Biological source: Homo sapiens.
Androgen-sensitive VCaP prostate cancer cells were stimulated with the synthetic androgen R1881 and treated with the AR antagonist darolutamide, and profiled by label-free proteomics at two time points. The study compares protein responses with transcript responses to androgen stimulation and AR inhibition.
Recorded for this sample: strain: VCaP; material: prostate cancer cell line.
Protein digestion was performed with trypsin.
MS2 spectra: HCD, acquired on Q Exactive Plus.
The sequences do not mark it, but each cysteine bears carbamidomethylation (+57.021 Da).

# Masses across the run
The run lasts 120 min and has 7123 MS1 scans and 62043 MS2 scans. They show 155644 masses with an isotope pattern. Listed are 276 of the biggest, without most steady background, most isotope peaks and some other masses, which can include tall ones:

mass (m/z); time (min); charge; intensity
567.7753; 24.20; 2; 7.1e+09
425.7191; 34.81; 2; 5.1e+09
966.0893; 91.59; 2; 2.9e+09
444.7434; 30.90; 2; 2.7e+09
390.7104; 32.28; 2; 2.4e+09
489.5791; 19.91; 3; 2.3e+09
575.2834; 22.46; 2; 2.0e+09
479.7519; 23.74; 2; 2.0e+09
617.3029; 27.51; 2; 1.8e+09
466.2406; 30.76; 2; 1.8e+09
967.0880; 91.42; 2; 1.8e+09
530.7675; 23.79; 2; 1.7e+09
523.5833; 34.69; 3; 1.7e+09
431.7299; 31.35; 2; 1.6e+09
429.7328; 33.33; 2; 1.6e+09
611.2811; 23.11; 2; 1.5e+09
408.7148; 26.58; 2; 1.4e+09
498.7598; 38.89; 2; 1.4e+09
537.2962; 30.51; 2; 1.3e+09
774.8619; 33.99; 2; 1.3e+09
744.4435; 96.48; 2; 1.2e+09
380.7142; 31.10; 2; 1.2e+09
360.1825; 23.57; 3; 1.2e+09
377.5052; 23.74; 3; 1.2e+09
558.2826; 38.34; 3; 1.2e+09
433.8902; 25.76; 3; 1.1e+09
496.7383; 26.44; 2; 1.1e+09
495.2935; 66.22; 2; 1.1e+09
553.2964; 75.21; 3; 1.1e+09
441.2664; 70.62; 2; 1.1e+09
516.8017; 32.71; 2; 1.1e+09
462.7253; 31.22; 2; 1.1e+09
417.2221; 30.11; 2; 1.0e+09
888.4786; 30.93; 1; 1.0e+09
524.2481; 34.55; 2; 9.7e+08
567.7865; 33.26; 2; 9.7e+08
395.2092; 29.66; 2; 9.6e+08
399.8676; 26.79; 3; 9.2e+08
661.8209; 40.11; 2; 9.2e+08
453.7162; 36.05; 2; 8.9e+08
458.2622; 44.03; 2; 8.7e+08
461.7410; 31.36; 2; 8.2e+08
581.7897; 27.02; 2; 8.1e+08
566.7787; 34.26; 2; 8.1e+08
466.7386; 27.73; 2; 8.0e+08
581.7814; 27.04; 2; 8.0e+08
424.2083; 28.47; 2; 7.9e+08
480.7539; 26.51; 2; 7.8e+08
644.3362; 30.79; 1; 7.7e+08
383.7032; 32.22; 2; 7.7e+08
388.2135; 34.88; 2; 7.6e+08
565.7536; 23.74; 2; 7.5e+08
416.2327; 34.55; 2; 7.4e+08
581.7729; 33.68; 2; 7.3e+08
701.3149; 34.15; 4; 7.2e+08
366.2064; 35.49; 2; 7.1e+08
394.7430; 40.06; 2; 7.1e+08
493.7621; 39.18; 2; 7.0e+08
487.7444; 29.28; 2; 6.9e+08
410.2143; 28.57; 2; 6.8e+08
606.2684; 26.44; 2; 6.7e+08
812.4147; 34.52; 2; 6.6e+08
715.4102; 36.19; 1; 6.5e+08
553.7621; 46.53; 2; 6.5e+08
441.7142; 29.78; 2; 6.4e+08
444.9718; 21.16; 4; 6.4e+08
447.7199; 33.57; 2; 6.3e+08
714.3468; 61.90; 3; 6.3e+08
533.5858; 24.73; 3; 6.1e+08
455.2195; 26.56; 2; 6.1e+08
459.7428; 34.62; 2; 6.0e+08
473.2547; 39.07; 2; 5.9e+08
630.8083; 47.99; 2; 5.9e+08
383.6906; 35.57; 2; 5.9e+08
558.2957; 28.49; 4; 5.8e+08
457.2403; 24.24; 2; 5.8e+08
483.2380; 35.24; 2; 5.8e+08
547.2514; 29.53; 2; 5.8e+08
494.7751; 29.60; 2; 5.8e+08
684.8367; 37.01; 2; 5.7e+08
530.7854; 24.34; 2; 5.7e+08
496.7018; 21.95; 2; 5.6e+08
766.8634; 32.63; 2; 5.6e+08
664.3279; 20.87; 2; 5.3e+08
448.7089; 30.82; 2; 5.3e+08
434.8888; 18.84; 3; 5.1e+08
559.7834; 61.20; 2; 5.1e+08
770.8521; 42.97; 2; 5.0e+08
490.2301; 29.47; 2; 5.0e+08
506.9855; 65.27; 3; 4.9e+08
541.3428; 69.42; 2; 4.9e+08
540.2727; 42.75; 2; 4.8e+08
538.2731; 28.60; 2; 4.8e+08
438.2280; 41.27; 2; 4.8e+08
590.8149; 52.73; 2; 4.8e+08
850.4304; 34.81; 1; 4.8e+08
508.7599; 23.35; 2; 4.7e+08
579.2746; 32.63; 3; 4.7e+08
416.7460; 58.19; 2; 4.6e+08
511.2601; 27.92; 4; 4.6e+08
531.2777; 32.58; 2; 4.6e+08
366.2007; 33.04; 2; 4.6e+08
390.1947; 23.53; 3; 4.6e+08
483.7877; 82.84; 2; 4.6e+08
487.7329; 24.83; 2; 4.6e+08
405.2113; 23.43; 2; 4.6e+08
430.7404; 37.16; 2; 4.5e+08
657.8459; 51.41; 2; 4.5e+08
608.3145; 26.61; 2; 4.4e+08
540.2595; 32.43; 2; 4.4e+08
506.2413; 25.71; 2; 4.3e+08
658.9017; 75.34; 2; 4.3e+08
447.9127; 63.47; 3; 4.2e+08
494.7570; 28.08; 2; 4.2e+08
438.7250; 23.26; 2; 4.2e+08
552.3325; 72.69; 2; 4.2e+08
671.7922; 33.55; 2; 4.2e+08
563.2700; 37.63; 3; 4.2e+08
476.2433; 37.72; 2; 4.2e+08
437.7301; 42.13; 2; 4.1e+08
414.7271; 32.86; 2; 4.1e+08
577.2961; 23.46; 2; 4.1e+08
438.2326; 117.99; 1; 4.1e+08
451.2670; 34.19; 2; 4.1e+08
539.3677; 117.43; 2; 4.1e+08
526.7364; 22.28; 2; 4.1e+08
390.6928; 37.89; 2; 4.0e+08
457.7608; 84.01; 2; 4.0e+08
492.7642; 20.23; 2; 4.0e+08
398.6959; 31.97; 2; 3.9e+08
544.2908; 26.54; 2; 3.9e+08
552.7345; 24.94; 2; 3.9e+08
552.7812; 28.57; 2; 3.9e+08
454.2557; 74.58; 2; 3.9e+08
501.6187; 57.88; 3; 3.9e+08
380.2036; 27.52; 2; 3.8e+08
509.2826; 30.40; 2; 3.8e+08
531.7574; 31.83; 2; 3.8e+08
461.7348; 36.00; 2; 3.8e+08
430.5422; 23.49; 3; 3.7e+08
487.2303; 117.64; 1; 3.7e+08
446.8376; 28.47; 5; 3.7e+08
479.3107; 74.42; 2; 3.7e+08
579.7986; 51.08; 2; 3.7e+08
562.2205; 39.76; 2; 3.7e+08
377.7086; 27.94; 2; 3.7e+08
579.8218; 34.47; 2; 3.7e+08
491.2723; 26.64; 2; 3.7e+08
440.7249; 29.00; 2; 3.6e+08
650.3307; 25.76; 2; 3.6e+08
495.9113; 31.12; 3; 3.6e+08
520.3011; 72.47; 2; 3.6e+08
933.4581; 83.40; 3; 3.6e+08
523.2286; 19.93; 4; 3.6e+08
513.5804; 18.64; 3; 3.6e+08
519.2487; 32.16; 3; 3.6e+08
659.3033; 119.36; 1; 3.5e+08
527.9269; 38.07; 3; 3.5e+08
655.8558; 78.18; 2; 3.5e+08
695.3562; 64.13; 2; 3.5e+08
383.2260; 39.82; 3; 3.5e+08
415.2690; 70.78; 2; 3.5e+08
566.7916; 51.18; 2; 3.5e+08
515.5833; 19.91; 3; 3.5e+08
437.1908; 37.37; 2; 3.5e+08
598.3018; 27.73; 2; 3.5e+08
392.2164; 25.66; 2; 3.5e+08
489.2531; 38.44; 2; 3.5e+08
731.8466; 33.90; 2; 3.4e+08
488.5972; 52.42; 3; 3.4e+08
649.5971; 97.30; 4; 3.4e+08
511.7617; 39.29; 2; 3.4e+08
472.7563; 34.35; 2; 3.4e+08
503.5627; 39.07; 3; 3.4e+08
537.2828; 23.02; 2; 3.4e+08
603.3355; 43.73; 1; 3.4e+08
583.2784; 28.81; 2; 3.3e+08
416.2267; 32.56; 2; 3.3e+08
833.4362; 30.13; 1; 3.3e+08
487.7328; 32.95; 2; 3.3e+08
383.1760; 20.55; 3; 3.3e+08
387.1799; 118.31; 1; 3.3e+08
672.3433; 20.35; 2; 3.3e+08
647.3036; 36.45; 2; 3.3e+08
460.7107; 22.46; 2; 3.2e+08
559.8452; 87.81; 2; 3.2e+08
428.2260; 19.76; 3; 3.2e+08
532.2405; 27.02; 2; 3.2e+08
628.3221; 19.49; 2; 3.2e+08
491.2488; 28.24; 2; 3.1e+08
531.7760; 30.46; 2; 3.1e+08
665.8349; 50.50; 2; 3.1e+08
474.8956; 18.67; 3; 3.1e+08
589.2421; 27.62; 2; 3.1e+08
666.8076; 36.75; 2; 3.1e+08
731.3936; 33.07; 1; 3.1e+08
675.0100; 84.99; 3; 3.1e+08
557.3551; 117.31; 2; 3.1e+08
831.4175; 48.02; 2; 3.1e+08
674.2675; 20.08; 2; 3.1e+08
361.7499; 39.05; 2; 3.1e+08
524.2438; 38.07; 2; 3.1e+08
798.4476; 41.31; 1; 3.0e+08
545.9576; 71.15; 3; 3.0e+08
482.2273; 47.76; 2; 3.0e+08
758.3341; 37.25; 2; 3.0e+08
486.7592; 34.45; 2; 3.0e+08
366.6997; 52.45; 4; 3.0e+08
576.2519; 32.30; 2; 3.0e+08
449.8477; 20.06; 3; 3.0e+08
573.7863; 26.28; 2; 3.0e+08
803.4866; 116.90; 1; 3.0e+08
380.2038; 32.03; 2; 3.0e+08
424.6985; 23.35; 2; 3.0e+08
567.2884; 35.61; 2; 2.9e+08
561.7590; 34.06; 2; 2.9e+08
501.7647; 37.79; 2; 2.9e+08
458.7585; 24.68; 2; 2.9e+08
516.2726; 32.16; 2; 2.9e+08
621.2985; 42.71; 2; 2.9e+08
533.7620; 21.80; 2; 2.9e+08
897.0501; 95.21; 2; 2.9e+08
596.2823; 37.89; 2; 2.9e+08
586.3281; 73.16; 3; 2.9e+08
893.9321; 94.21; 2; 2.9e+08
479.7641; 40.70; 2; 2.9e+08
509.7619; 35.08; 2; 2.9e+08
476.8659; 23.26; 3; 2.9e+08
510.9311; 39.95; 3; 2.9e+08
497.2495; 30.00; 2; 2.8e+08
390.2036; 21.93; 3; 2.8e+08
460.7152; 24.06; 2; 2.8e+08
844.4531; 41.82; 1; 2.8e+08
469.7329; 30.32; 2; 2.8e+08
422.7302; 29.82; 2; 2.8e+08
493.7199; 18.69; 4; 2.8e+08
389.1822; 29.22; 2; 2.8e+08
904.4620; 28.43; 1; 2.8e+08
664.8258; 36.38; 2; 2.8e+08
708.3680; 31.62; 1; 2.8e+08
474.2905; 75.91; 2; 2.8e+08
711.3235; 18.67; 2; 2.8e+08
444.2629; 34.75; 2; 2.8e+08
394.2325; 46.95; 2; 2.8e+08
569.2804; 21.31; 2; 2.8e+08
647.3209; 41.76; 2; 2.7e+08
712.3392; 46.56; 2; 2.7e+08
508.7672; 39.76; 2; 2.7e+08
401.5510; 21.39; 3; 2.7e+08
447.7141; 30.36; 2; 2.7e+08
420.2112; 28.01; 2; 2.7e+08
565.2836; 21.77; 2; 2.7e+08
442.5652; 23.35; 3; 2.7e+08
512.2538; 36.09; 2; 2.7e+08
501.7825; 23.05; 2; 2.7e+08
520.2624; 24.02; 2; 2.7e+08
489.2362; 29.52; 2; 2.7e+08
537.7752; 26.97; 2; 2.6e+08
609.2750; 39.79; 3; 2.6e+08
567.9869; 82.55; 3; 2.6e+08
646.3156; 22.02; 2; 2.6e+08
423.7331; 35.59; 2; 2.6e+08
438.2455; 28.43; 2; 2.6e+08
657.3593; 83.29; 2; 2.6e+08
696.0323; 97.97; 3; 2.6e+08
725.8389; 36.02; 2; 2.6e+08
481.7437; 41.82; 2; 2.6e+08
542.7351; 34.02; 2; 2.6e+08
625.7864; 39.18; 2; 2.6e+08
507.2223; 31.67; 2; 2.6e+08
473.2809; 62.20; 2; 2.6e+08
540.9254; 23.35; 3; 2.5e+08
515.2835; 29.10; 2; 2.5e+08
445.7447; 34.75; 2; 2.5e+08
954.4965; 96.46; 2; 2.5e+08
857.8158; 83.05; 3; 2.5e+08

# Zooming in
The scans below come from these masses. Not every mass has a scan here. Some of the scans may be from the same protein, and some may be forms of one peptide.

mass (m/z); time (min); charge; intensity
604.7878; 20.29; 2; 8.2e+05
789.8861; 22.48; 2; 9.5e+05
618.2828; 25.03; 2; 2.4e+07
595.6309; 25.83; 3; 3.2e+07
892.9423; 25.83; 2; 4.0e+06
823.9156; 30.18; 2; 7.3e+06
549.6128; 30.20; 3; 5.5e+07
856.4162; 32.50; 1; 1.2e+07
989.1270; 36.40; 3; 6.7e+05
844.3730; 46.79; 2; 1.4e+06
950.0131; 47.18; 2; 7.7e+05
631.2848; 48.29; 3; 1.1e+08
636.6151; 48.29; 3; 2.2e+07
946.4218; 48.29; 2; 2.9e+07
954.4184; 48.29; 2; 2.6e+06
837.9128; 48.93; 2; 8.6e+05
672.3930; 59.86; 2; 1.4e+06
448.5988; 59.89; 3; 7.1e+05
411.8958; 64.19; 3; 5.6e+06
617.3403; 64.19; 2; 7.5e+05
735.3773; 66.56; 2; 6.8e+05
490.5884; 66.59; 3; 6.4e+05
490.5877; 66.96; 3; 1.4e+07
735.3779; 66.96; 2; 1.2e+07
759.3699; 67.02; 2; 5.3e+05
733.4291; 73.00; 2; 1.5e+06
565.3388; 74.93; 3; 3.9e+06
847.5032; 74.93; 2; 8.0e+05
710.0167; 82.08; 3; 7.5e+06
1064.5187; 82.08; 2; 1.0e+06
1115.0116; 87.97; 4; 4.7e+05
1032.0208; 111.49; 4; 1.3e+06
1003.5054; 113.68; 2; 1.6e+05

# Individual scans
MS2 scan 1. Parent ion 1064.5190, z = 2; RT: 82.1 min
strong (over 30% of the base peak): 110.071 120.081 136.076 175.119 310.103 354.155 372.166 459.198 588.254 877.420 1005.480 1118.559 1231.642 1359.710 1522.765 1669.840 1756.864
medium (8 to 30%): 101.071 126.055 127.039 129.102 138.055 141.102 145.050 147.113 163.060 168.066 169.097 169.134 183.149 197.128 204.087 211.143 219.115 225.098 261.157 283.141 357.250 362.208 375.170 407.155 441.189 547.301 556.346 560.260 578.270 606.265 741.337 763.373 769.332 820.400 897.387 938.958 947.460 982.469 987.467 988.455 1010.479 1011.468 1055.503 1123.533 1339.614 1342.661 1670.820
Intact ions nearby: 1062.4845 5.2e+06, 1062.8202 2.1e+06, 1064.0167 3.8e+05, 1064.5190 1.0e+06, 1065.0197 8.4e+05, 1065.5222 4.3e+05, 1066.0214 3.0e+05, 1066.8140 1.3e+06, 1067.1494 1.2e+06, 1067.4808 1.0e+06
Proposed sequence: SFHSFYQLLQGGSEQMLR (very strong, 99%)
Fragment assignments: 175.119 y1, 547.301 y4, 763.373 y6, 820.400 y7, 877.420 y8, 1005.480 y9, 1118.559 y10, 1231.642 y11, 1359.710 y12, 1522.765 y13, 1669.840 y14, 1756.864 y15, 947.460 y16++, 372.166 b3, 459.198 b4, 606.265 b5, 769.332 b6, 897.387 b7, 1010.479 b8, 987.467 y9-H2O, 988.455 y9-NH3, 1342.661 y12-NH3, 938.958 y16-NH3++, 354.155 b3-H2O, 441.189 b4-H2O, 588.254 b5-H2O, 578.270 a5, 741.337 a6, 1055.503 parent-H2O++, 225.098 HS internal, 101.071 immonium Q, 110.071 immonium H, 120.081 immonium F, 136.076 immonium Y

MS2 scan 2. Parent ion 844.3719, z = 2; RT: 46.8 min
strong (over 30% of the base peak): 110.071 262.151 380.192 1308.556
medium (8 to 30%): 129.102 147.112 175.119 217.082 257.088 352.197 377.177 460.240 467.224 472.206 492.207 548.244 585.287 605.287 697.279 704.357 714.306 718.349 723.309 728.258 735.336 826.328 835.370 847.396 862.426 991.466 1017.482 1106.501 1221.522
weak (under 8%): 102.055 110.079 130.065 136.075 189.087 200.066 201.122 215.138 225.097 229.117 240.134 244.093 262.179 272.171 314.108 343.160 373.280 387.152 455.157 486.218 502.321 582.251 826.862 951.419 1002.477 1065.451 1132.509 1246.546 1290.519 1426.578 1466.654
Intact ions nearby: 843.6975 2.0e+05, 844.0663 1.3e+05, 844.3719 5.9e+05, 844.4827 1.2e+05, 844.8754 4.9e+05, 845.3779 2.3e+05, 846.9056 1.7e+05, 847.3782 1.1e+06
Proposed sequence: [Formyl]-TLHSDDEGTVLDDSR (strong, 85%)
Fragment assignments: 175.119 y1, 262.151 y2, 377.177 y3, 492.207 y4, 605.287 y5, 704.357 y6, 862.426 y8, 991.466 y9, 1106.501 y10, 1221.522 y11, 1308.556 y12, 723.309 y13++, 380.192 b3, 467.224 b4, 582.251 b5, 697.279 b6, 826.328 b7, 714.306 y13-H2O++, 1065.451 b10-H2O, 102.055 a1, 215.138 a2, 352.197 a3, 835.370 parent-H2O++, 201.122 TV internal, 225.097 HS internal, 229.117 LD internal, 110.071 immonium H

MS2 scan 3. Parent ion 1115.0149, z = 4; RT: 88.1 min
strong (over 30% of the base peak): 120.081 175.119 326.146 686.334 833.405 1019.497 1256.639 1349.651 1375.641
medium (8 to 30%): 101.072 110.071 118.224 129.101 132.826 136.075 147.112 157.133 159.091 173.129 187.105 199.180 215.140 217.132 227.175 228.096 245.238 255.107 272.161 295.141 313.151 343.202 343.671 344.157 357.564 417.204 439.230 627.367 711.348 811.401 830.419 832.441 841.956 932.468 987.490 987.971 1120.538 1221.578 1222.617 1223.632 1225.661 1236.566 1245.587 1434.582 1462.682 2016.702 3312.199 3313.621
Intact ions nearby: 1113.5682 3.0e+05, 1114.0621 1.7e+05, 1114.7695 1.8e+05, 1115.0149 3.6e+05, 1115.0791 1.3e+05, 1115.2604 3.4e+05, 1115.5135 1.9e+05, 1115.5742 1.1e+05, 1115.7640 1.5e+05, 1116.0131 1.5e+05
Proposed sequence: not identified

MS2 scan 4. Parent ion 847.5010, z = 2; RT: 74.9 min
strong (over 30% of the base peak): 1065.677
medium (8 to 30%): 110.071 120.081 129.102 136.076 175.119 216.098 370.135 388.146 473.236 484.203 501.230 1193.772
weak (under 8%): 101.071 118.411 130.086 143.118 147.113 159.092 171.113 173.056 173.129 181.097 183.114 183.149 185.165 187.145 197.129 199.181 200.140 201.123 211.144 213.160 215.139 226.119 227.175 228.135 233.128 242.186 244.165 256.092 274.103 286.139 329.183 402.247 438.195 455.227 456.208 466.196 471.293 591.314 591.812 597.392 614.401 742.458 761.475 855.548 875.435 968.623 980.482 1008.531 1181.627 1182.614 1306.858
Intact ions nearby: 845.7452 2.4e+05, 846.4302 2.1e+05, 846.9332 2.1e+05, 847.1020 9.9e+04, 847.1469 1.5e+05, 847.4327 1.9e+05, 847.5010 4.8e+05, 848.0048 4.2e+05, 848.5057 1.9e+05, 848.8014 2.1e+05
Proposed sequence: GDTNIKPILQVINIR (very strong, 99%)
Fragment assignments: 175.119 y1, 402.247 y3, 614.401 y5, 742.458 y6, 855.548 y7, 968.623 y8, 1065.677 y9, 1193.772 y10, 597.392 y10++, 1306.858 y11, 761.475 y13++, 173.056 b2, 274.103 b3, 388.146 b4, 501.230 b5, 256.092 b3-H2O, 370.135 b4-H2O, 484.203 b5-NH3, 473.236 a5, 183.149 PI-CO internal, 185.165 VI-CO internal, 199.181 IL-CO internal, 200.140 NI-CO internal, 211.144 PI internal, 213.160 VI internal, 216.098 TN internal, 227.175 IL internal, 228.135 NI internal, 242.186 IK internal, 329.183 TNI internal, 101.071 immonium Q

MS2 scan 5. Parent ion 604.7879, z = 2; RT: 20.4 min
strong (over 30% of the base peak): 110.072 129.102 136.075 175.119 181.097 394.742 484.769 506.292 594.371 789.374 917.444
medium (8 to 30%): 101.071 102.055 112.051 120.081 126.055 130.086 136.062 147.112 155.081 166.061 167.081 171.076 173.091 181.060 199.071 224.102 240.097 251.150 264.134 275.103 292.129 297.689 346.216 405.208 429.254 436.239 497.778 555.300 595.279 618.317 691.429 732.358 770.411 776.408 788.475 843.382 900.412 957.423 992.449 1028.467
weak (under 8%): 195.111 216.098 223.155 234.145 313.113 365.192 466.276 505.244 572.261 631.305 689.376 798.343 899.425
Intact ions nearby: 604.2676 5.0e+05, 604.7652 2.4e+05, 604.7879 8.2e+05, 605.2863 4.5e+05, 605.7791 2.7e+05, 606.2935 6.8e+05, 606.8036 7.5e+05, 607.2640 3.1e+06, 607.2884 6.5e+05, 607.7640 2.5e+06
Proposed sequence: YQQGNGGVTER (very strong, 99%)
Fragment assignments: 175.119 y1, 405.208 y3, 618.317 y6, 732.358 y7, 789.374 y8, 917.444 y9, 292.129 b2, 899.425 y9-H2O, 900.412 y9-NH3, 1028.467 y10-NH3, 275.103 b2-NH3, 264.134 a2, 101.071 immonium Q, 102.055 immonium E, 136.075 immonium Y
Likely co-fragmented peptide: IHNPDEPETR, 2+, precursor 604.29. Ions: 251.150 b2, 365.192 b3, 631.305 y5, 843.382 y7, 957.423 y8

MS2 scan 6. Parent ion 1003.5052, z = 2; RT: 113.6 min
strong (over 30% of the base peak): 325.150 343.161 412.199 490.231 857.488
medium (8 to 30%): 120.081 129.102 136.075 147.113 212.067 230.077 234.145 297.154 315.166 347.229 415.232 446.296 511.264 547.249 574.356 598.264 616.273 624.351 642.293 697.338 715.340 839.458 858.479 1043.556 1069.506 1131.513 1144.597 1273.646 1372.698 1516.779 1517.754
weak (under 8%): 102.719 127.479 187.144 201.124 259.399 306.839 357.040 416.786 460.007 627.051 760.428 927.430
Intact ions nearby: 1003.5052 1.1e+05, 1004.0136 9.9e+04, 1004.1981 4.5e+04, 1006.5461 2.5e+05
Proposed sequence: [Formyl]-NSLFGSVETWPWQVLSK (strong, 90%)
Fragment assignments: 147.113 y1, 234.145 y2, 347.229 y3, 446.296 y4, 574.356 y5, 760.428 y6, 857.488 y7, 1043.556 y8, 1273.646 y10, 1516.779 y13, 230.077 b2, 343.161 b3, 490.231 b4, 547.249 b5, 129.102 y1-H2O, 212.067 b2-H2O, 325.150 b3-H2O, 616.273 b6-H2O, 715.340 b7-H2O, 1131.513 b10-H2O, 315.166 a3, 201.124 SL internal, 412.199 PWQ internal, 511.264 PWQV internal, 624.351 PWQVL internal, 120.081 immonium F

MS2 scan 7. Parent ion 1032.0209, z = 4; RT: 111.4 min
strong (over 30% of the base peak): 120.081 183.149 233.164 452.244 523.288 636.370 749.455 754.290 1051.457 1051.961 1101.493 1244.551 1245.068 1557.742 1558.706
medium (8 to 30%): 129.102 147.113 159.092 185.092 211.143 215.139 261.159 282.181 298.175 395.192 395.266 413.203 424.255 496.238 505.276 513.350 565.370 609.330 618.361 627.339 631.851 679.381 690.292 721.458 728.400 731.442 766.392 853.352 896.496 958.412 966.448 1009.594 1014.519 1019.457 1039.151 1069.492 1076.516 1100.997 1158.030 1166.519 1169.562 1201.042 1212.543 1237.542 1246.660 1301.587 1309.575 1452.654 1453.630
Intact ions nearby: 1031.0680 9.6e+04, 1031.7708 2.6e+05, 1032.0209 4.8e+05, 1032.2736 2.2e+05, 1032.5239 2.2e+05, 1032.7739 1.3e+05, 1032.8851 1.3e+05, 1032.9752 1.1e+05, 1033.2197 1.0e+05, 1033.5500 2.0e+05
Proposed sequence: FLPSGPIALLPLSDTLSSLVWSTSHEHAAELVSM[Oxidation]DEEK at M+2 (strong, 90%)
Fragment assignments: 147.113 y1, 754.290 y6, 853.352 y7, 966.448 y8, 1166.519 y10, 1237.542 y11, 958.412 y17++, 1051.457 y18++, 1100.997 y19++, 1201.042 y21++, 1244.551 y22++, 1452.654 y26++, 1557.742 y28++, 1076.516 y29+++, 261.159 b2, 1009.594 b10, 129.102 y1-H2O, 690.292 y6-CH4SO, 1019.457 y18-CH4SO++, 233.164 a2, 282.181 PIA internal, 298.175 LPS internal, 395.266 PIAL internal, 413.203 PLSD internal, 523.288 PSGPIA internal, 120.081 immonium F, 159.092 immonium W, 1051.961 y18++ isotope, 1101.493 y19++ isotope

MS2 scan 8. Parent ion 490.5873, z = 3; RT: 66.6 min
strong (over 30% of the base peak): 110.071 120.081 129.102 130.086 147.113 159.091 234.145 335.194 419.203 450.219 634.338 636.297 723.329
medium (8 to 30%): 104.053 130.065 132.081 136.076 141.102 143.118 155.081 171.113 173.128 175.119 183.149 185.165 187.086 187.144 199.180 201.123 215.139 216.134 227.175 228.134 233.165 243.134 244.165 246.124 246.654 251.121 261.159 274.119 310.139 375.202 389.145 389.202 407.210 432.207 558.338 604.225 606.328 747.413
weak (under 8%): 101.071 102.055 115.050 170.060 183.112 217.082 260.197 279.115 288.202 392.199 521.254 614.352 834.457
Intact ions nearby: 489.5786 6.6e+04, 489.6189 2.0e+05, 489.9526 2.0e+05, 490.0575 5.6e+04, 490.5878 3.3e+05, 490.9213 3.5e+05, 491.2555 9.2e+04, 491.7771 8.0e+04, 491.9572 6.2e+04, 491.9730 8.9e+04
Proposed sequence: KMFIGGLSWDTSK (very strong, 99%)
Fragment assignments: 147.113 y1, 234.145 y2, 335.194 y3, 450.219 y4, 636.297 y5, 723.329 y6, 407.210 b3, 634.338 b6, 747.413 b7, 834.457 b8, 129.102 y1-H2O, 130.086 y1-NH3, 216.134 y2-H2O, 159.091 y3-H2O++, 432.207 y4-H2O, 310.139 y5-NH3++, 389.202 b3-H2O, 115.050 GG internal, 143.118 IG-CO internal, 171.113 IG internal, 173.128 LS-CO internal, 183.112 LS-H2O internal, 201.123 LS internal, 217.082 DT internal, 228.134 IGG internal, 233.165 FI-CO internal, 246.124 SW-CO internal, 251.121 MF-CO internal, 261.159 FI internal, 274.119 SW internal, 279.115 MF internal, 375.202 FIGG internal, 389.145 SWD internal, 392.199 MFI internal, 104.053 immonium M, 120.081 immonium F

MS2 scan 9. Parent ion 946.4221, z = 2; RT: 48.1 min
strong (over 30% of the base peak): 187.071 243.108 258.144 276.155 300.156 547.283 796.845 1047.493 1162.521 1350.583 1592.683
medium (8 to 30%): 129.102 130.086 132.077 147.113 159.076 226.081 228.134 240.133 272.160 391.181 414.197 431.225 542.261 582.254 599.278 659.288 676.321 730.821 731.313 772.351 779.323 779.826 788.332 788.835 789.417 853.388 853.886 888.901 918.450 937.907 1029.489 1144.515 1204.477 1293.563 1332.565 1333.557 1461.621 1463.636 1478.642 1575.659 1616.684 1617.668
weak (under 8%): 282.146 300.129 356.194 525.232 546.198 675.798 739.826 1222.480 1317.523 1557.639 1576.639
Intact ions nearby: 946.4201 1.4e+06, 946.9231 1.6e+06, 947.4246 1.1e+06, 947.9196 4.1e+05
Proposed sequence: DAINQGMDEELERDEK (very strong, 99%)
Fragment assignments: 147.113 y1, 276.155 y2, 391.181 y3, 547.283 y4, 676.321 y5, 918.450 y7, 1047.493 y8, 1162.521 y9, 1293.563 y10, 1350.583 y11, 675.798 y11++, 1478.642 y12, 739.826 y12++, 1592.683 y13, 796.845 y13++, 853.388 y14++, 888.901 y15++, 187.071 b2, 300.156 b3, 414.197 b4, 542.261 b5, 599.278 b6, 1616.684 b14, 129.102 y1-H2O, 130.086 y1-NH3, 258.144 y2-H2O, 1029.489 y8-H2O, 1144.515 y9-H2O, 1332.565 y11-H2O, 1333.557 y11-NH3, 1461.621 y12-NH3, 730.821 y12-H2O++, 731.313 y12-NH3++, 1575.659 y13-NH3, 788.332 y13-NH3++, 282.146 b3-H2O, 525.232 b5-NH3, 582.254 b6-NH3, 159.076 a2, 272.160 a3, 937.907 parent-NH3++, 228.134 IN internal, 243.108 NQ internal, 300.129 NQG internal, 356.194 INQ internal, 788.835 y13-NH3++ isotope, 853.886 y14++ isotope

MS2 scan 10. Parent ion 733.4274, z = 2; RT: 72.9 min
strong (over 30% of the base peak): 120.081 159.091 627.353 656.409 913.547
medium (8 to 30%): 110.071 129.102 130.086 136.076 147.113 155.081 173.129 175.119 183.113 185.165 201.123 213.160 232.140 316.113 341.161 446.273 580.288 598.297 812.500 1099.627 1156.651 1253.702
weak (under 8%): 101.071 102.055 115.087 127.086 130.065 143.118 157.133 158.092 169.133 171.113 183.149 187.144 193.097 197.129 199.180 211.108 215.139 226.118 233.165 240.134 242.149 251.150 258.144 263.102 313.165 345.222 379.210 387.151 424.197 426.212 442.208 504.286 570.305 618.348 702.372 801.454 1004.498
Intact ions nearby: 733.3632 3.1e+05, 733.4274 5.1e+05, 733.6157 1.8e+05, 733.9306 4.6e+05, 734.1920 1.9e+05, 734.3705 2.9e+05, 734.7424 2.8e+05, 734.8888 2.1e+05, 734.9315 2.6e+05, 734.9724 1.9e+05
Proposed sequence: LVPGWTK[Formyl]PITIGR (strong, 90%)
Fragment assignments: 175.119 y1, 232.140 y2, 345.222 y3, 446.273 y4, 656.409 y6, 812.500 y7, 913.547 y8, 1099.627 y9, 1156.651 y10, 1253.702 y11, 627.353 y11++, 213.160 b2, 158.092 y1-NH3, 618.348 y11-H2O++, 185.165 a2, 127.086 PG-CO internal, 143.118 IG-CO internal, 155.081 PG internal, 169.133 VP-CO internal, 171.113 IG internal, 187.144 IT-CO internal, 197.129 VP internal, 215.139 IT internal, 240.134 TK[Formyl]-H2O internal, 258.144 TK[Formyl] internal, 341.161 PGW internal, 442.208 PGWT internal, 598.297 PGWTK[Formyl] internal, 159.091 immonium W

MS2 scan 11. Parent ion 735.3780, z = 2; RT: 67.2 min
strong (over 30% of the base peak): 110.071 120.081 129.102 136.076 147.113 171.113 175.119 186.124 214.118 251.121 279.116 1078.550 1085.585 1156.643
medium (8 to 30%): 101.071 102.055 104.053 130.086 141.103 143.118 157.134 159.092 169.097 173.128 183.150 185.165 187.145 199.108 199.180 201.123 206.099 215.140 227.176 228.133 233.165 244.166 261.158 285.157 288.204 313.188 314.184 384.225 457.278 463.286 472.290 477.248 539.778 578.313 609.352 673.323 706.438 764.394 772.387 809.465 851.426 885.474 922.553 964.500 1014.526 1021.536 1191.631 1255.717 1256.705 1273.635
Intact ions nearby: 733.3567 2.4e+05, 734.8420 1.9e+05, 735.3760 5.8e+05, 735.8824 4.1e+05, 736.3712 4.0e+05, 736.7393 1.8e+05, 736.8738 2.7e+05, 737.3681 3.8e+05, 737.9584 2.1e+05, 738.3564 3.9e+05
Proposed sequence: MFIGGLSWDTSKK (very strong, 99%)
Fragment assignments: 147.113 y1, 463.286 y4, 578.313 y5, 764.394 y6, 851.426 y7, 964.500 y8, 1021.536 y9, 1078.550 y10, 539.778 y10++, 1191.631 y11, 279.116 b2, 129.102 y1-H2O, 130.086 y1-NH3, 251.121 a2, 228.133 IGG internal, 104.053 immonium M, 120.081 immonium F, 159.092 immonium W

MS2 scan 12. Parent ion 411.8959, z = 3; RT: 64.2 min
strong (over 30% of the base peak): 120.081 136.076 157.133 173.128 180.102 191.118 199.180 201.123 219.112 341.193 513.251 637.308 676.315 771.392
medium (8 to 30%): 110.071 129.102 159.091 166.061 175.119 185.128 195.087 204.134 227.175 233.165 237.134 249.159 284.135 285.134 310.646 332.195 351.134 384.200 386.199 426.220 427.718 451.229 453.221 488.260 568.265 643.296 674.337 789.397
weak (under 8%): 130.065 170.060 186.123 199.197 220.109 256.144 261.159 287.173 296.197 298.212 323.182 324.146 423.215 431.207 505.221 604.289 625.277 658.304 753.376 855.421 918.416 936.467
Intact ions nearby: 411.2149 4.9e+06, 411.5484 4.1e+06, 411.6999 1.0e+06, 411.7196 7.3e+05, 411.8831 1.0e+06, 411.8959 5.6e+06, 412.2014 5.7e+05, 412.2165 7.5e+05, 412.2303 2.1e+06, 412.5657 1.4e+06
Proposed sequence: LLAFLYSGGHR (very strong, 99%)
Fragment assignments: 175.119 y1, 426.220 y4, 513.251 y5, 676.315 y6, 789.397 y7, 936.467 y8, 227.175 b2, 298.212 b3, 658.304 y6-H2O, 771.392 y7-H2O, 386.199 y7-H2O++, 199.180 a2, 332.195 LAF internal, 110.071 immonium H, 120.081 immonium F, 136.076 immonium Y

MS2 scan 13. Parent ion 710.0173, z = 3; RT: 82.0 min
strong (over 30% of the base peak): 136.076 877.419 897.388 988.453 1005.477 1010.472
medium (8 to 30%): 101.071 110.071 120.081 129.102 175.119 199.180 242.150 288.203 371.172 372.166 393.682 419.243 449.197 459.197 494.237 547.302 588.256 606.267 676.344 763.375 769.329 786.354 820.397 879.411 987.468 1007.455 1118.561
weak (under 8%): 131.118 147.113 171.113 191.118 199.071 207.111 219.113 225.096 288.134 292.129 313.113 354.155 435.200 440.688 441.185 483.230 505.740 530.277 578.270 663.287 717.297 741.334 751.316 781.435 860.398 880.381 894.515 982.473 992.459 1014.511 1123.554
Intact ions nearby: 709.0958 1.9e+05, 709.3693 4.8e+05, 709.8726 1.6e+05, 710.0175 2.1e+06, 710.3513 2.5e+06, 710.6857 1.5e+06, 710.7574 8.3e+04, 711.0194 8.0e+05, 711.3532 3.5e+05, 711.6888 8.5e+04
Same neutral mass as scan 1, at another charge and at about the same time. Shared peaks include scan 1's b8, y1, y4, y6, y7, y8, y9 and y10.
Proposed sequence: SFHSFYQLLQGGSEQMLR (very strong, 99%)
Fragment assignments: 175.119 y1, 288.203 y2, 419.243 y3, 547.302 y4, 676.344 y5, 763.375 y6, 820.397 y7, 877.419 y8, 1005.477 y9, 1118.561 y10, 372.166 b3, 459.197 b4, 606.267 b5, 769.329 b6, 897.388 b7, 449.197 b7++, 1010.472 b8, 505.740 b8++, 1123.554 b9, 530.277 y4-NH3, 860.398 y8-NH3, 987.468 y9-H2O, 988.453 y9-NH3, 494.237 y9-H2O++, 354.155 b3-H2O, 441.185 b4-H2O, 588.256 b5-H2O, 751.316 b6-H2O, 440.688 b7-NH3++, 992.459 b8-H2O, 207.111 a2, 578.270 a5, 741.334 a6, 982.473 a8, 225.096 HS internal, 242.150 QL internal, 292.129 YQ internal, 101.071 immonium Q, 110.071 immonium H, 120.081 immonium F, 136.076 immonium Y

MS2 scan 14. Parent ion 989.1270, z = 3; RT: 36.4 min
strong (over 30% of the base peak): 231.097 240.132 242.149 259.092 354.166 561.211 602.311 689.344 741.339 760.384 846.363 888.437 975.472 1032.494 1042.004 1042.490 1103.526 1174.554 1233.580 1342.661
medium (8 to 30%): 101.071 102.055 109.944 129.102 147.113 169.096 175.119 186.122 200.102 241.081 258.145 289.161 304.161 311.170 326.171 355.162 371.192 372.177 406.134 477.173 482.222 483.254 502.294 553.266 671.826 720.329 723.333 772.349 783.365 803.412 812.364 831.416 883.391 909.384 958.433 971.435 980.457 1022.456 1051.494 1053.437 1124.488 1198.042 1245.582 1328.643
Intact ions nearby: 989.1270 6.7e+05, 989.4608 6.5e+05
Proposed sequence: EELQAN[Ammonia-loss]GSAPAADKEEPAAAGSGAASPSAAEK (moderate, 70%)
Fragment assignments: 147.113 y1, 602.311 y6, 689.344 y7, 760.384 y8, 831.416 y9, 888.437 y10, 975.472 y11, 1032.494 y12, 1103.526 y13, 1174.554 y14, 1342.661 y16, 671.826 y16++, 1042.004 y23++, 1198.042 y27++, 1233.580 y28++, 259.092 b2, 372.177 b3, 883.391 b9, 812.364 b16++, 129.102 y1-H2O, 258.145 y2-H2O, 958.433 y11-NH3, 241.081 b2-H2O, 354.166 b3-H2O, 482.222 b4-H2O, 553.266 b5-H2O, 102.055 a1, 231.097 a2, 169.096 AP internal, 200.102 QA internal, 240.132 APA internal, 242.149 LQ internal, 311.170 APAA internal, 355.162 PAAD internal, 371.192 ELQ internal, 483.254 PAADK internal, 101.071 immonium Q

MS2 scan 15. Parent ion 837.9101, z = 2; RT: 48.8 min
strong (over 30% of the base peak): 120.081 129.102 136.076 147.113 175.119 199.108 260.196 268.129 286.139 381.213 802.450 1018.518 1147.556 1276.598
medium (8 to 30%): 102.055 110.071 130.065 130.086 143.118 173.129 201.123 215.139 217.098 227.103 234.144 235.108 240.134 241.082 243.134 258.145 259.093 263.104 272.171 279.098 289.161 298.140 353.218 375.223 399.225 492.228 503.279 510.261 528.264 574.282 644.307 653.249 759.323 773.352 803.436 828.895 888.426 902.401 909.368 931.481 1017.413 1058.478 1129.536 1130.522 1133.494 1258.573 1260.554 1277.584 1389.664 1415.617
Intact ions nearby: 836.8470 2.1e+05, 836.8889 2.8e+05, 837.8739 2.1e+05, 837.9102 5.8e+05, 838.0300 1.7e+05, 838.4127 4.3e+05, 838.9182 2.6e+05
Proposed sequence: [Formyl]-VASLEESEGNKQDLK (strong, 90%)
Fragment assignments: 147.113 y1, 260.196 y2, 375.223 y3, 503.279 y4, 802.450 y7, 931.481 y8, 1018.518 y9, 1147.556 y10, 574.282 y10++, 1276.598 y11, 199.108 b2, 286.139 b3, 399.225 b4, 528.264 b5, 1415.617 b13, 129.102 y1-H2O, 130.086 y1-NH3, 1129.536 y10-H2O, 1130.522 y10-NH3, 268.129 b3-H2O, 381.213 b4-H2O, 510.261 b5-H2O, 258.145 a3, 173.129 SL-CO internal, 201.123 SL internal, 215.139 LE-CO internal, 241.082 EE-H2O internal, 243.134 LE internal, 259.093 EE internal, 102.055 immonium E

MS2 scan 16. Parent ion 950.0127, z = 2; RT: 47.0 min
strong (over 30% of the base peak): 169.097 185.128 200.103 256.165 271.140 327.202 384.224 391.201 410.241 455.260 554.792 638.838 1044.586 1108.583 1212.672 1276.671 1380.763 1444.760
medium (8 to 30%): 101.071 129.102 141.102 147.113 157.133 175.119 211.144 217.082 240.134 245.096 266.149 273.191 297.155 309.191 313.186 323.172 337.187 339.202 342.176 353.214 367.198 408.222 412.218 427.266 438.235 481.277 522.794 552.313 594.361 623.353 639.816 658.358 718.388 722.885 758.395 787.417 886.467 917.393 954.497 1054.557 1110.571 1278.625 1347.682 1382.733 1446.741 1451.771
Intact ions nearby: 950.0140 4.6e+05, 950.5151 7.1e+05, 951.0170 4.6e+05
Proposed sequence: ALAQAPAPAPGPAQGPLPM[Oxidation]K (very strong, 99%)
Fragment assignments: 147.113 y1, 391.201 y3, 658.358 y6, 954.497 y9, 1108.583 y11, 554.792 y11++, 1276.671 y13, 638.838 y13++, 1444.760 y15, 722.885 y15++, 758.395 y16++, 185.128 b2, 256.165 b3, 384.224 b4, 455.260 b5, 552.313 b6, 623.353 b7, 129.102 y1-H2O, 327.202 y3-CH4SO, 594.361 y6-CH4SO, 1044.586 y11-CH4SO, 522.794 y11-CH4SO++, 1212.672 y13-CH4SO, 1380.763 y15-CH4SO, 367.198 b4-NH3, 438.235 b5-NH3, 157.133 a2, 427.266 a5, 141.102 AP-CO internal, 169.097 AP internal, 200.103 AQ internal, 211.144 PL internal, 240.134 APA internal, 245.096 PM[Oxidation] internal, 266.149 PAP internal, 271.140 AQA internal, 297.155 QAP internal, 313.186 LAQ internal, 323.172 PAPG internal, 337.187 APAP internal, 101.071 immonium Q

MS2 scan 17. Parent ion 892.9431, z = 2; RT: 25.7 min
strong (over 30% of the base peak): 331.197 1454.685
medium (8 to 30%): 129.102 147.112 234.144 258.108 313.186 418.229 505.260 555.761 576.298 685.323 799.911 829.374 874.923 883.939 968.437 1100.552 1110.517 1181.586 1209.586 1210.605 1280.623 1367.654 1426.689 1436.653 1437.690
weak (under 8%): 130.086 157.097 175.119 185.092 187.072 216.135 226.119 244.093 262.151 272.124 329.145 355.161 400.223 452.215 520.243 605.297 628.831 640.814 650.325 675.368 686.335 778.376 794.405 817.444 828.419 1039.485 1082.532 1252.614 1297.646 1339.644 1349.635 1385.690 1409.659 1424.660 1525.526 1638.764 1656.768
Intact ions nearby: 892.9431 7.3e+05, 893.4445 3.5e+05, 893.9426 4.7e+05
Proposed sequence: GEAAAERPGEAAVASSPSK (very strong, 99%)
Fragment assignments: 147.112 y1, 234.144 y2, 331.197 y3, 418.229 y4, 505.260 y5, 576.298 y6, 675.368 y7, 817.444 y9, 1100.552 y12, 628.831 y13++, 1385.690 y14, 799.911 y17++, 187.072 b2, 258.108 b3, 329.145 b4, 685.323 b7, 968.437 b10, 1039.485 b11, 520.243 b11++, 1110.517 b12, 555.761 b12++, 1209.586 b13, 605.297 b13++, 1280.623 b14, 640.814 b14++, 1367.654 b15, 1454.685 b16, 1638.764 b18, 129.102 y1-H2O, 130.086 y1-NH3, 216.135 y2-H2O, 313.186 y3-H2O, 400.223 y4-H2O, 1349.635 b15-H2O, 1181.586 a13, 1426.689 a16, 883.939 parent-H2O++, 157.097 SP-CO internal, 185.092 SP internal, 272.124 EAA internal, 355.161 PGEA internal

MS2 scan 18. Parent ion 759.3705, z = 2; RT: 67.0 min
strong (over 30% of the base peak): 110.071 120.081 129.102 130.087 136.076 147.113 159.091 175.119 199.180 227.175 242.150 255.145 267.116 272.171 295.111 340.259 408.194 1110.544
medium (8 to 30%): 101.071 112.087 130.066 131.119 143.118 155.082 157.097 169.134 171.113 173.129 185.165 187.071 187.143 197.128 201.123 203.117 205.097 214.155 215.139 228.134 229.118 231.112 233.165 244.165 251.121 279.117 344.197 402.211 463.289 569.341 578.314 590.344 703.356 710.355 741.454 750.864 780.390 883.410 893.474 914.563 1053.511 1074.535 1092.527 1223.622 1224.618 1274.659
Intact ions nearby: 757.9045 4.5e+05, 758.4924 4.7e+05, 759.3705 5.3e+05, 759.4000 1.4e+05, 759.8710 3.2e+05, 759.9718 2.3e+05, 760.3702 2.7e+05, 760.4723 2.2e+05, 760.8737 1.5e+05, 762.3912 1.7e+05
Against scan 11, the neutral mass is about 47.98 Da heavier. Recurring here: scan 11's y1, y4 and y5.
Proposed sequence: M[Oxidation]FIGGLSW[Dioxidation]DTSKK (strong, 85%)
Fragment assignments: 147.113 y1, 463.289 y4, 578.314 y5, 883.410 y7, 1053.511 y9, 1110.544 y10, 1223.622 y11, 295.111 b2, 408.194 b3, 129.102 y1-H2O, 130.087 y1-NH3, 1092.527 y10-H2O, 231.112 b2-CH4SO, 344.197 b3-CH4SO, 267.116 a2, 750.864 parent-NH3++, 228.134 IGG internal, 120.081 immonium F, 159.091 immonium W, 1224.618 y11 isotope

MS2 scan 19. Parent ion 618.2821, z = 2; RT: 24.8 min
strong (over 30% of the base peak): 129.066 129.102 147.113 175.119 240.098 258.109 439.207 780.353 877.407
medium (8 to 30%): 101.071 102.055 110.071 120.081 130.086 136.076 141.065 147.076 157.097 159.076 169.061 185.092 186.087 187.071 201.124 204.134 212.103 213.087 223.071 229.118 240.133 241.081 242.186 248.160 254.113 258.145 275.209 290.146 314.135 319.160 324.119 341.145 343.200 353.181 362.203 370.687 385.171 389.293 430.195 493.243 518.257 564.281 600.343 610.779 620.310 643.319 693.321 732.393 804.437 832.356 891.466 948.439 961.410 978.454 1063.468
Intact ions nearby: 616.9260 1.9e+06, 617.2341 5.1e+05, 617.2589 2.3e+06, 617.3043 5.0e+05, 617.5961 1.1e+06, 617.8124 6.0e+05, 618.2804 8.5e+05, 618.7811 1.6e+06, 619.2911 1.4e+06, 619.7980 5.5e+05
Proposed sequence: EQTPSEAMSQK (very strong, 99%)
Fragment assignments: 147.113 y1, 362.203 y3, 493.243 y4, 564.281 y5, 693.321 y6, 780.353 y7, 877.407 y8, 439.207 y8++, 978.454 y9, 258.109 b2, 129.102 y1-H2O, 130.086 y1-NH3, 258.145 y2-NH3, 240.098 b2-H2O, 241.081 b2-NH3, 341.145 b3-H2O, 102.055 a1, 157.097 PS-CO internal, 185.092 PS internal, 314.135 PSE internal, 385.171 PSEA internal, 101.071 immonium Q

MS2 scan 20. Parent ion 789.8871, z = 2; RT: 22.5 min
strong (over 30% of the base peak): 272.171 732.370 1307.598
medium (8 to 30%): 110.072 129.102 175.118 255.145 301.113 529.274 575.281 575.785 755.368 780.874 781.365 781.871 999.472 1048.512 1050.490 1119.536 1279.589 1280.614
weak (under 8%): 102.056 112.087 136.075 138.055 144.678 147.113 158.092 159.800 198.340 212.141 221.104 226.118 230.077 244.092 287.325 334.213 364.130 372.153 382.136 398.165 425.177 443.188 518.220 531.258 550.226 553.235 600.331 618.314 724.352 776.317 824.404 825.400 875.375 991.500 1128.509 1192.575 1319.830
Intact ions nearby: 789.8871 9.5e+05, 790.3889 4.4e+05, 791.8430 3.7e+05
Proposed sequence: DGGAAAAGPRPEQEPR (very strong, 99%)
Fragment assignments: 175.118 y1, 272.171 y2, 529.274 y4, 755.368 y6, 732.370 y15++, 230.077 b3, 301.113 b4, 372.153 b5, 443.188 b6, 824.404 b10, 1050.490 b12, 1307.598 b14, 158.092 y1-NH3, 255.145 y2-NH3, 991.500 y8-NH3, 1048.512 y9-NH3, 1119.536 y10-NH3, 425.177 b6-H2O, 553.235 b8-H2O, 780.874 parent-H2O++, 781.365 parent-NH3++, 226.118 AGP internal, 102.056 immonium E, 112.087 immonium R-NH3, 781.871 parent-NH3++ isotope

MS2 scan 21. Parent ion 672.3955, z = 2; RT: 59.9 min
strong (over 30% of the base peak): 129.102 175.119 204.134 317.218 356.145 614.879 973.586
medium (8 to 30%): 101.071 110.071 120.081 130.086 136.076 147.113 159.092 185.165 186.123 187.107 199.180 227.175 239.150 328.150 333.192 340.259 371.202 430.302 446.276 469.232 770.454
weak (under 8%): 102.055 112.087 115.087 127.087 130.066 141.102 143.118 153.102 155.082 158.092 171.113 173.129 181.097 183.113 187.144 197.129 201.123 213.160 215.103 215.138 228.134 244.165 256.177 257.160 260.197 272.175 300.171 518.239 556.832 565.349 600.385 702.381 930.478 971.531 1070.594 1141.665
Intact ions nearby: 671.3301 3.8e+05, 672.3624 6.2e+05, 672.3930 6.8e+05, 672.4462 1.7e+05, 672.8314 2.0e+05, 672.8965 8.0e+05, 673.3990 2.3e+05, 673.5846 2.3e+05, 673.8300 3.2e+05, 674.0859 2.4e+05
Proposed sequence: DVRPYIVGAVVR (very strong, 99%)
Fragment assignments: 175.119 y1, 600.385 y6, 973.586 y9, 565.349 y10++, 614.879 y11++, 215.103 b2, 371.202 b3, 971.531 b9, 1070.594 b10, 158.092 y1-NH3, 256.177 y2-H2O, 257.160 y2-NH3, 556.832 y10-NH3++, 187.107 a2, 228.134 VGA internal, 112.087 immonium R-NH3, 136.076 immonium Y

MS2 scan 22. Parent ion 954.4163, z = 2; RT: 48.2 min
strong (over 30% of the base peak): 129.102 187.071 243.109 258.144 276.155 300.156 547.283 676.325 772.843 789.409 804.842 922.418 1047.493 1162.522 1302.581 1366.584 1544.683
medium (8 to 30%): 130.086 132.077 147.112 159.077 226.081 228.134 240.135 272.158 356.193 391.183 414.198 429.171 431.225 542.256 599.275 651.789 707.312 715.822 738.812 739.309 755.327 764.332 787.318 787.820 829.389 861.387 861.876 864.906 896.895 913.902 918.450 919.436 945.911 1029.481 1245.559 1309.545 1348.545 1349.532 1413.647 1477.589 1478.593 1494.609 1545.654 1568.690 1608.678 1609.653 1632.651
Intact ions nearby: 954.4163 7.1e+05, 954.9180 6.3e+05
Compared with scan 9, the neutral mass is about 15.99 Da heavier. Recurring here: that scan's y1, y2, y3, y4, y5, y7, y8 and y9. Shifted by that mass, divided by the ion's charge: that scan's y10 to 1309.545, y11 to 1366.584, y13 to 1608.678, y13++ to 804.842, y14++ to 861.387.
Proposed sequence: DAINQGM[Oxidation]DEELERDEK (very strong, 99%)
Fragment assignments: 147.112 y1, 276.155 y2, 391.183 y3, 547.283 y4, 676.325 y5, 789.409 y6, 918.450 y7, 1047.493 y8, 1162.522 y9, 1309.545 y10, 1366.584 y11, 1608.678 y13, 804.842 y13++, 861.387 y14++, 896.895 y15++, 187.071 b2, 300.156 b3, 414.198 b4, 542.256 b5, 599.275 b6, 129.102 y1-H2O, 130.086 y1-NH3, 258.144 y2-H2O, 1029.481 y8-H2O, 1245.559 y10-CH4SO, 1302.581 y11-CH4SO, 738.812 y12-H2O++, 739.309 y12-NH3++, 1544.683 y13-CH4SO, 772.843 y13-CH4SO++, 829.389 y14-CH4SO++, 864.906 y15-CH4SO++, 1568.690 b14-CH4SO, 159.077 a2, 272.158 a3, 922.418 parent-CH4SO++, 945.911 parent-NH3++, 228.134 IN internal, 243.109 NQ internal, 356.193 INQ internal

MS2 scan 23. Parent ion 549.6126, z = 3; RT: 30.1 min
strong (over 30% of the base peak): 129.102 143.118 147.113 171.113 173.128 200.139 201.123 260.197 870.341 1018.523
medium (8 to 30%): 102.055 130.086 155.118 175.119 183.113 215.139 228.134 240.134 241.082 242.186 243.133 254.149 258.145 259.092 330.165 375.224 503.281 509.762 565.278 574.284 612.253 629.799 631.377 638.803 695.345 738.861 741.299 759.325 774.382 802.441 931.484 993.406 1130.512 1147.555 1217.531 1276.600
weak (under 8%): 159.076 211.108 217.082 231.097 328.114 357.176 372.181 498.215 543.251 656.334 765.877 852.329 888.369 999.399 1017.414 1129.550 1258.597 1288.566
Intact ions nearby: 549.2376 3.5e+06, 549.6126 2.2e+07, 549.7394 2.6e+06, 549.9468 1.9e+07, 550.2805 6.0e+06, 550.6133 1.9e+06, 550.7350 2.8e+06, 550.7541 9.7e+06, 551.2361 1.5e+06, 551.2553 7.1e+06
Compared with scan 15, the neutral mass is about 27.99 Da lighter. The peaks in common include scan 15's y3, y4, y7, y8, y9, y10, y10++ and y11. Moved by the same mass: scan 15's b2 to 171.113, b3 to 258.145.
Proposed sequence: VASLEESEGNKQDLK (very strong, 99%)
Fragment assignments: 147.113 y1, 260.197 y2, 375.224 y3, 503.281 y4, 631.377 y5, 802.441 y7, 931.484 y8, 1018.523 y9, 509.762 y9++, 1147.555 y10, 574.284 y10++, 1276.600 y11, 638.803 y11++, 695.345 y12++, 738.861 y13++, 774.382 y14++, 171.113 b2, 258.145 b3, 129.102 y1-H2O, 130.086 y1-NH3, 242.186 y2-H2O, 1129.550 y10-H2O, 565.278 y10-H2O++, 1258.597 y11-H2O, 629.799 y11-H2O++, 240.134 b3-H2O, 143.118 a2, 159.076 AS internal, 173.128 SL-CO internal, 183.113 SL-H2O internal, 201.123 SL internal, 215.139 LE-CO internal, 217.082 ES internal, 231.097 EE-CO internal, 241.082 EE-H2O internal, 243.133 LE internal, 259.092 EE internal, 330.165 SLE internal, 357.176 QDL internal, 102.055 immonium E

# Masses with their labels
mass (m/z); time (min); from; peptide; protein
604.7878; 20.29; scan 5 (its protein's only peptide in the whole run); YQQGNGGVTER; IFT57 (rests on one peptide)
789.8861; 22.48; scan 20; DGGAAAAGPRPEQEPR; RNF169
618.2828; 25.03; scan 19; EQTPSEAMSQK; SARG
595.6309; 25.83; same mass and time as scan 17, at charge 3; GEAAAERPGEAAVASSPSK; MARCKS
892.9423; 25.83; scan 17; GEAAAERPGEAAVASSPSK; MARCKS
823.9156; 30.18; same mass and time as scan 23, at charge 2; VASLEESEGNKQDLK; CKAP4
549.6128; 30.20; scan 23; VASLEESEGNKQDLK; CKAP4
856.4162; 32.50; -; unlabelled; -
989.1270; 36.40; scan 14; EELQAN[Ammonia-loss]GSAPAADKEEPAAAGSGAASPSAAEK (uncertain); MARCKS, if the peptide is right
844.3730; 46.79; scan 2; [Formyl]-TLHSDDEGTVLDDSR; AIP
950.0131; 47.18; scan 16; ALAQAPAPAPGPAQGPLPM[Oxidation]K; SARG
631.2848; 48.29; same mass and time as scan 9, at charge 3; DAINQGMDEELERDEK; PDHB
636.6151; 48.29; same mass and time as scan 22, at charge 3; DAINQGM[Oxidation]DEELERDEK; PDHB
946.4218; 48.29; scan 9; DAINQGMDEELERDEK; PDHB
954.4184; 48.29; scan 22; DAINQGM[Oxidation]DEELERDEK; PDHB
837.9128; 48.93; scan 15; [Formyl]-VASLEESEGNKQDLK; CKAP4
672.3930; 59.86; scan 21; DVRPYIVGAVVR; LRRC47
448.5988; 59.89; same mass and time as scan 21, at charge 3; DVRPYIVGAVVR; LRRC47
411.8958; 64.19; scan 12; LLAFLYSGGHR; CHD1L
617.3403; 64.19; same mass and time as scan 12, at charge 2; LLAFLYSGGHR; CHD1L
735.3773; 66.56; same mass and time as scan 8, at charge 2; KMFIGGLSWDTSK; HNRNPDL
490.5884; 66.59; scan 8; KMFIGGLSWDTSK; HNRNPDL
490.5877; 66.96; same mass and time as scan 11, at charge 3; MFIGGLSWDTSKK; HNRNPDL
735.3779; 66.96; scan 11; MFIGGLSWDTSKK; HNRNPDL
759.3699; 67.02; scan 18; M[Oxidation]FIGGLSW[Dioxidation]DTSKK; HNRNPDL
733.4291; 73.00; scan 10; LVPGWTK[Formyl]PITIGR; IDH2
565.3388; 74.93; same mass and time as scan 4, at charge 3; GDTNIKPILQVINIR; RPA1
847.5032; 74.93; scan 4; GDTNIKPILQVINIR; RPA1
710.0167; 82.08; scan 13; SFHSFYQLLQGGSEQMLR; MYO1D
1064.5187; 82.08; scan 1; SFHSFYQLLQGGSEQMLR; MYO1D
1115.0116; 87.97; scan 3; unlabelled; -
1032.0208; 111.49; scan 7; FLPSGPIALLPLSDTLSSLVWSTSHEHAAELVSM[Oxidation]DEEK at M+2; COQ6
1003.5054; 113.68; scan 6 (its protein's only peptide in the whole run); [Formyl]-NSLFGSVETWPWQVLSK; HEBP1 (rests on one peptide)

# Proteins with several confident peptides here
- Scans 8, 11 and 18: 2 peptides of Heterogeneous nuclear ribonucleoprotein D-like (HNRNPDL, O14979). These scans cover residues 149-162 of its 420 residues.
- Scans 16 and 19: 2 peptides of Specifically androgen-regulated gene protein (SARG, Q9BW04). These scans cover residues 240-250 and 409-428 of its 601 residues.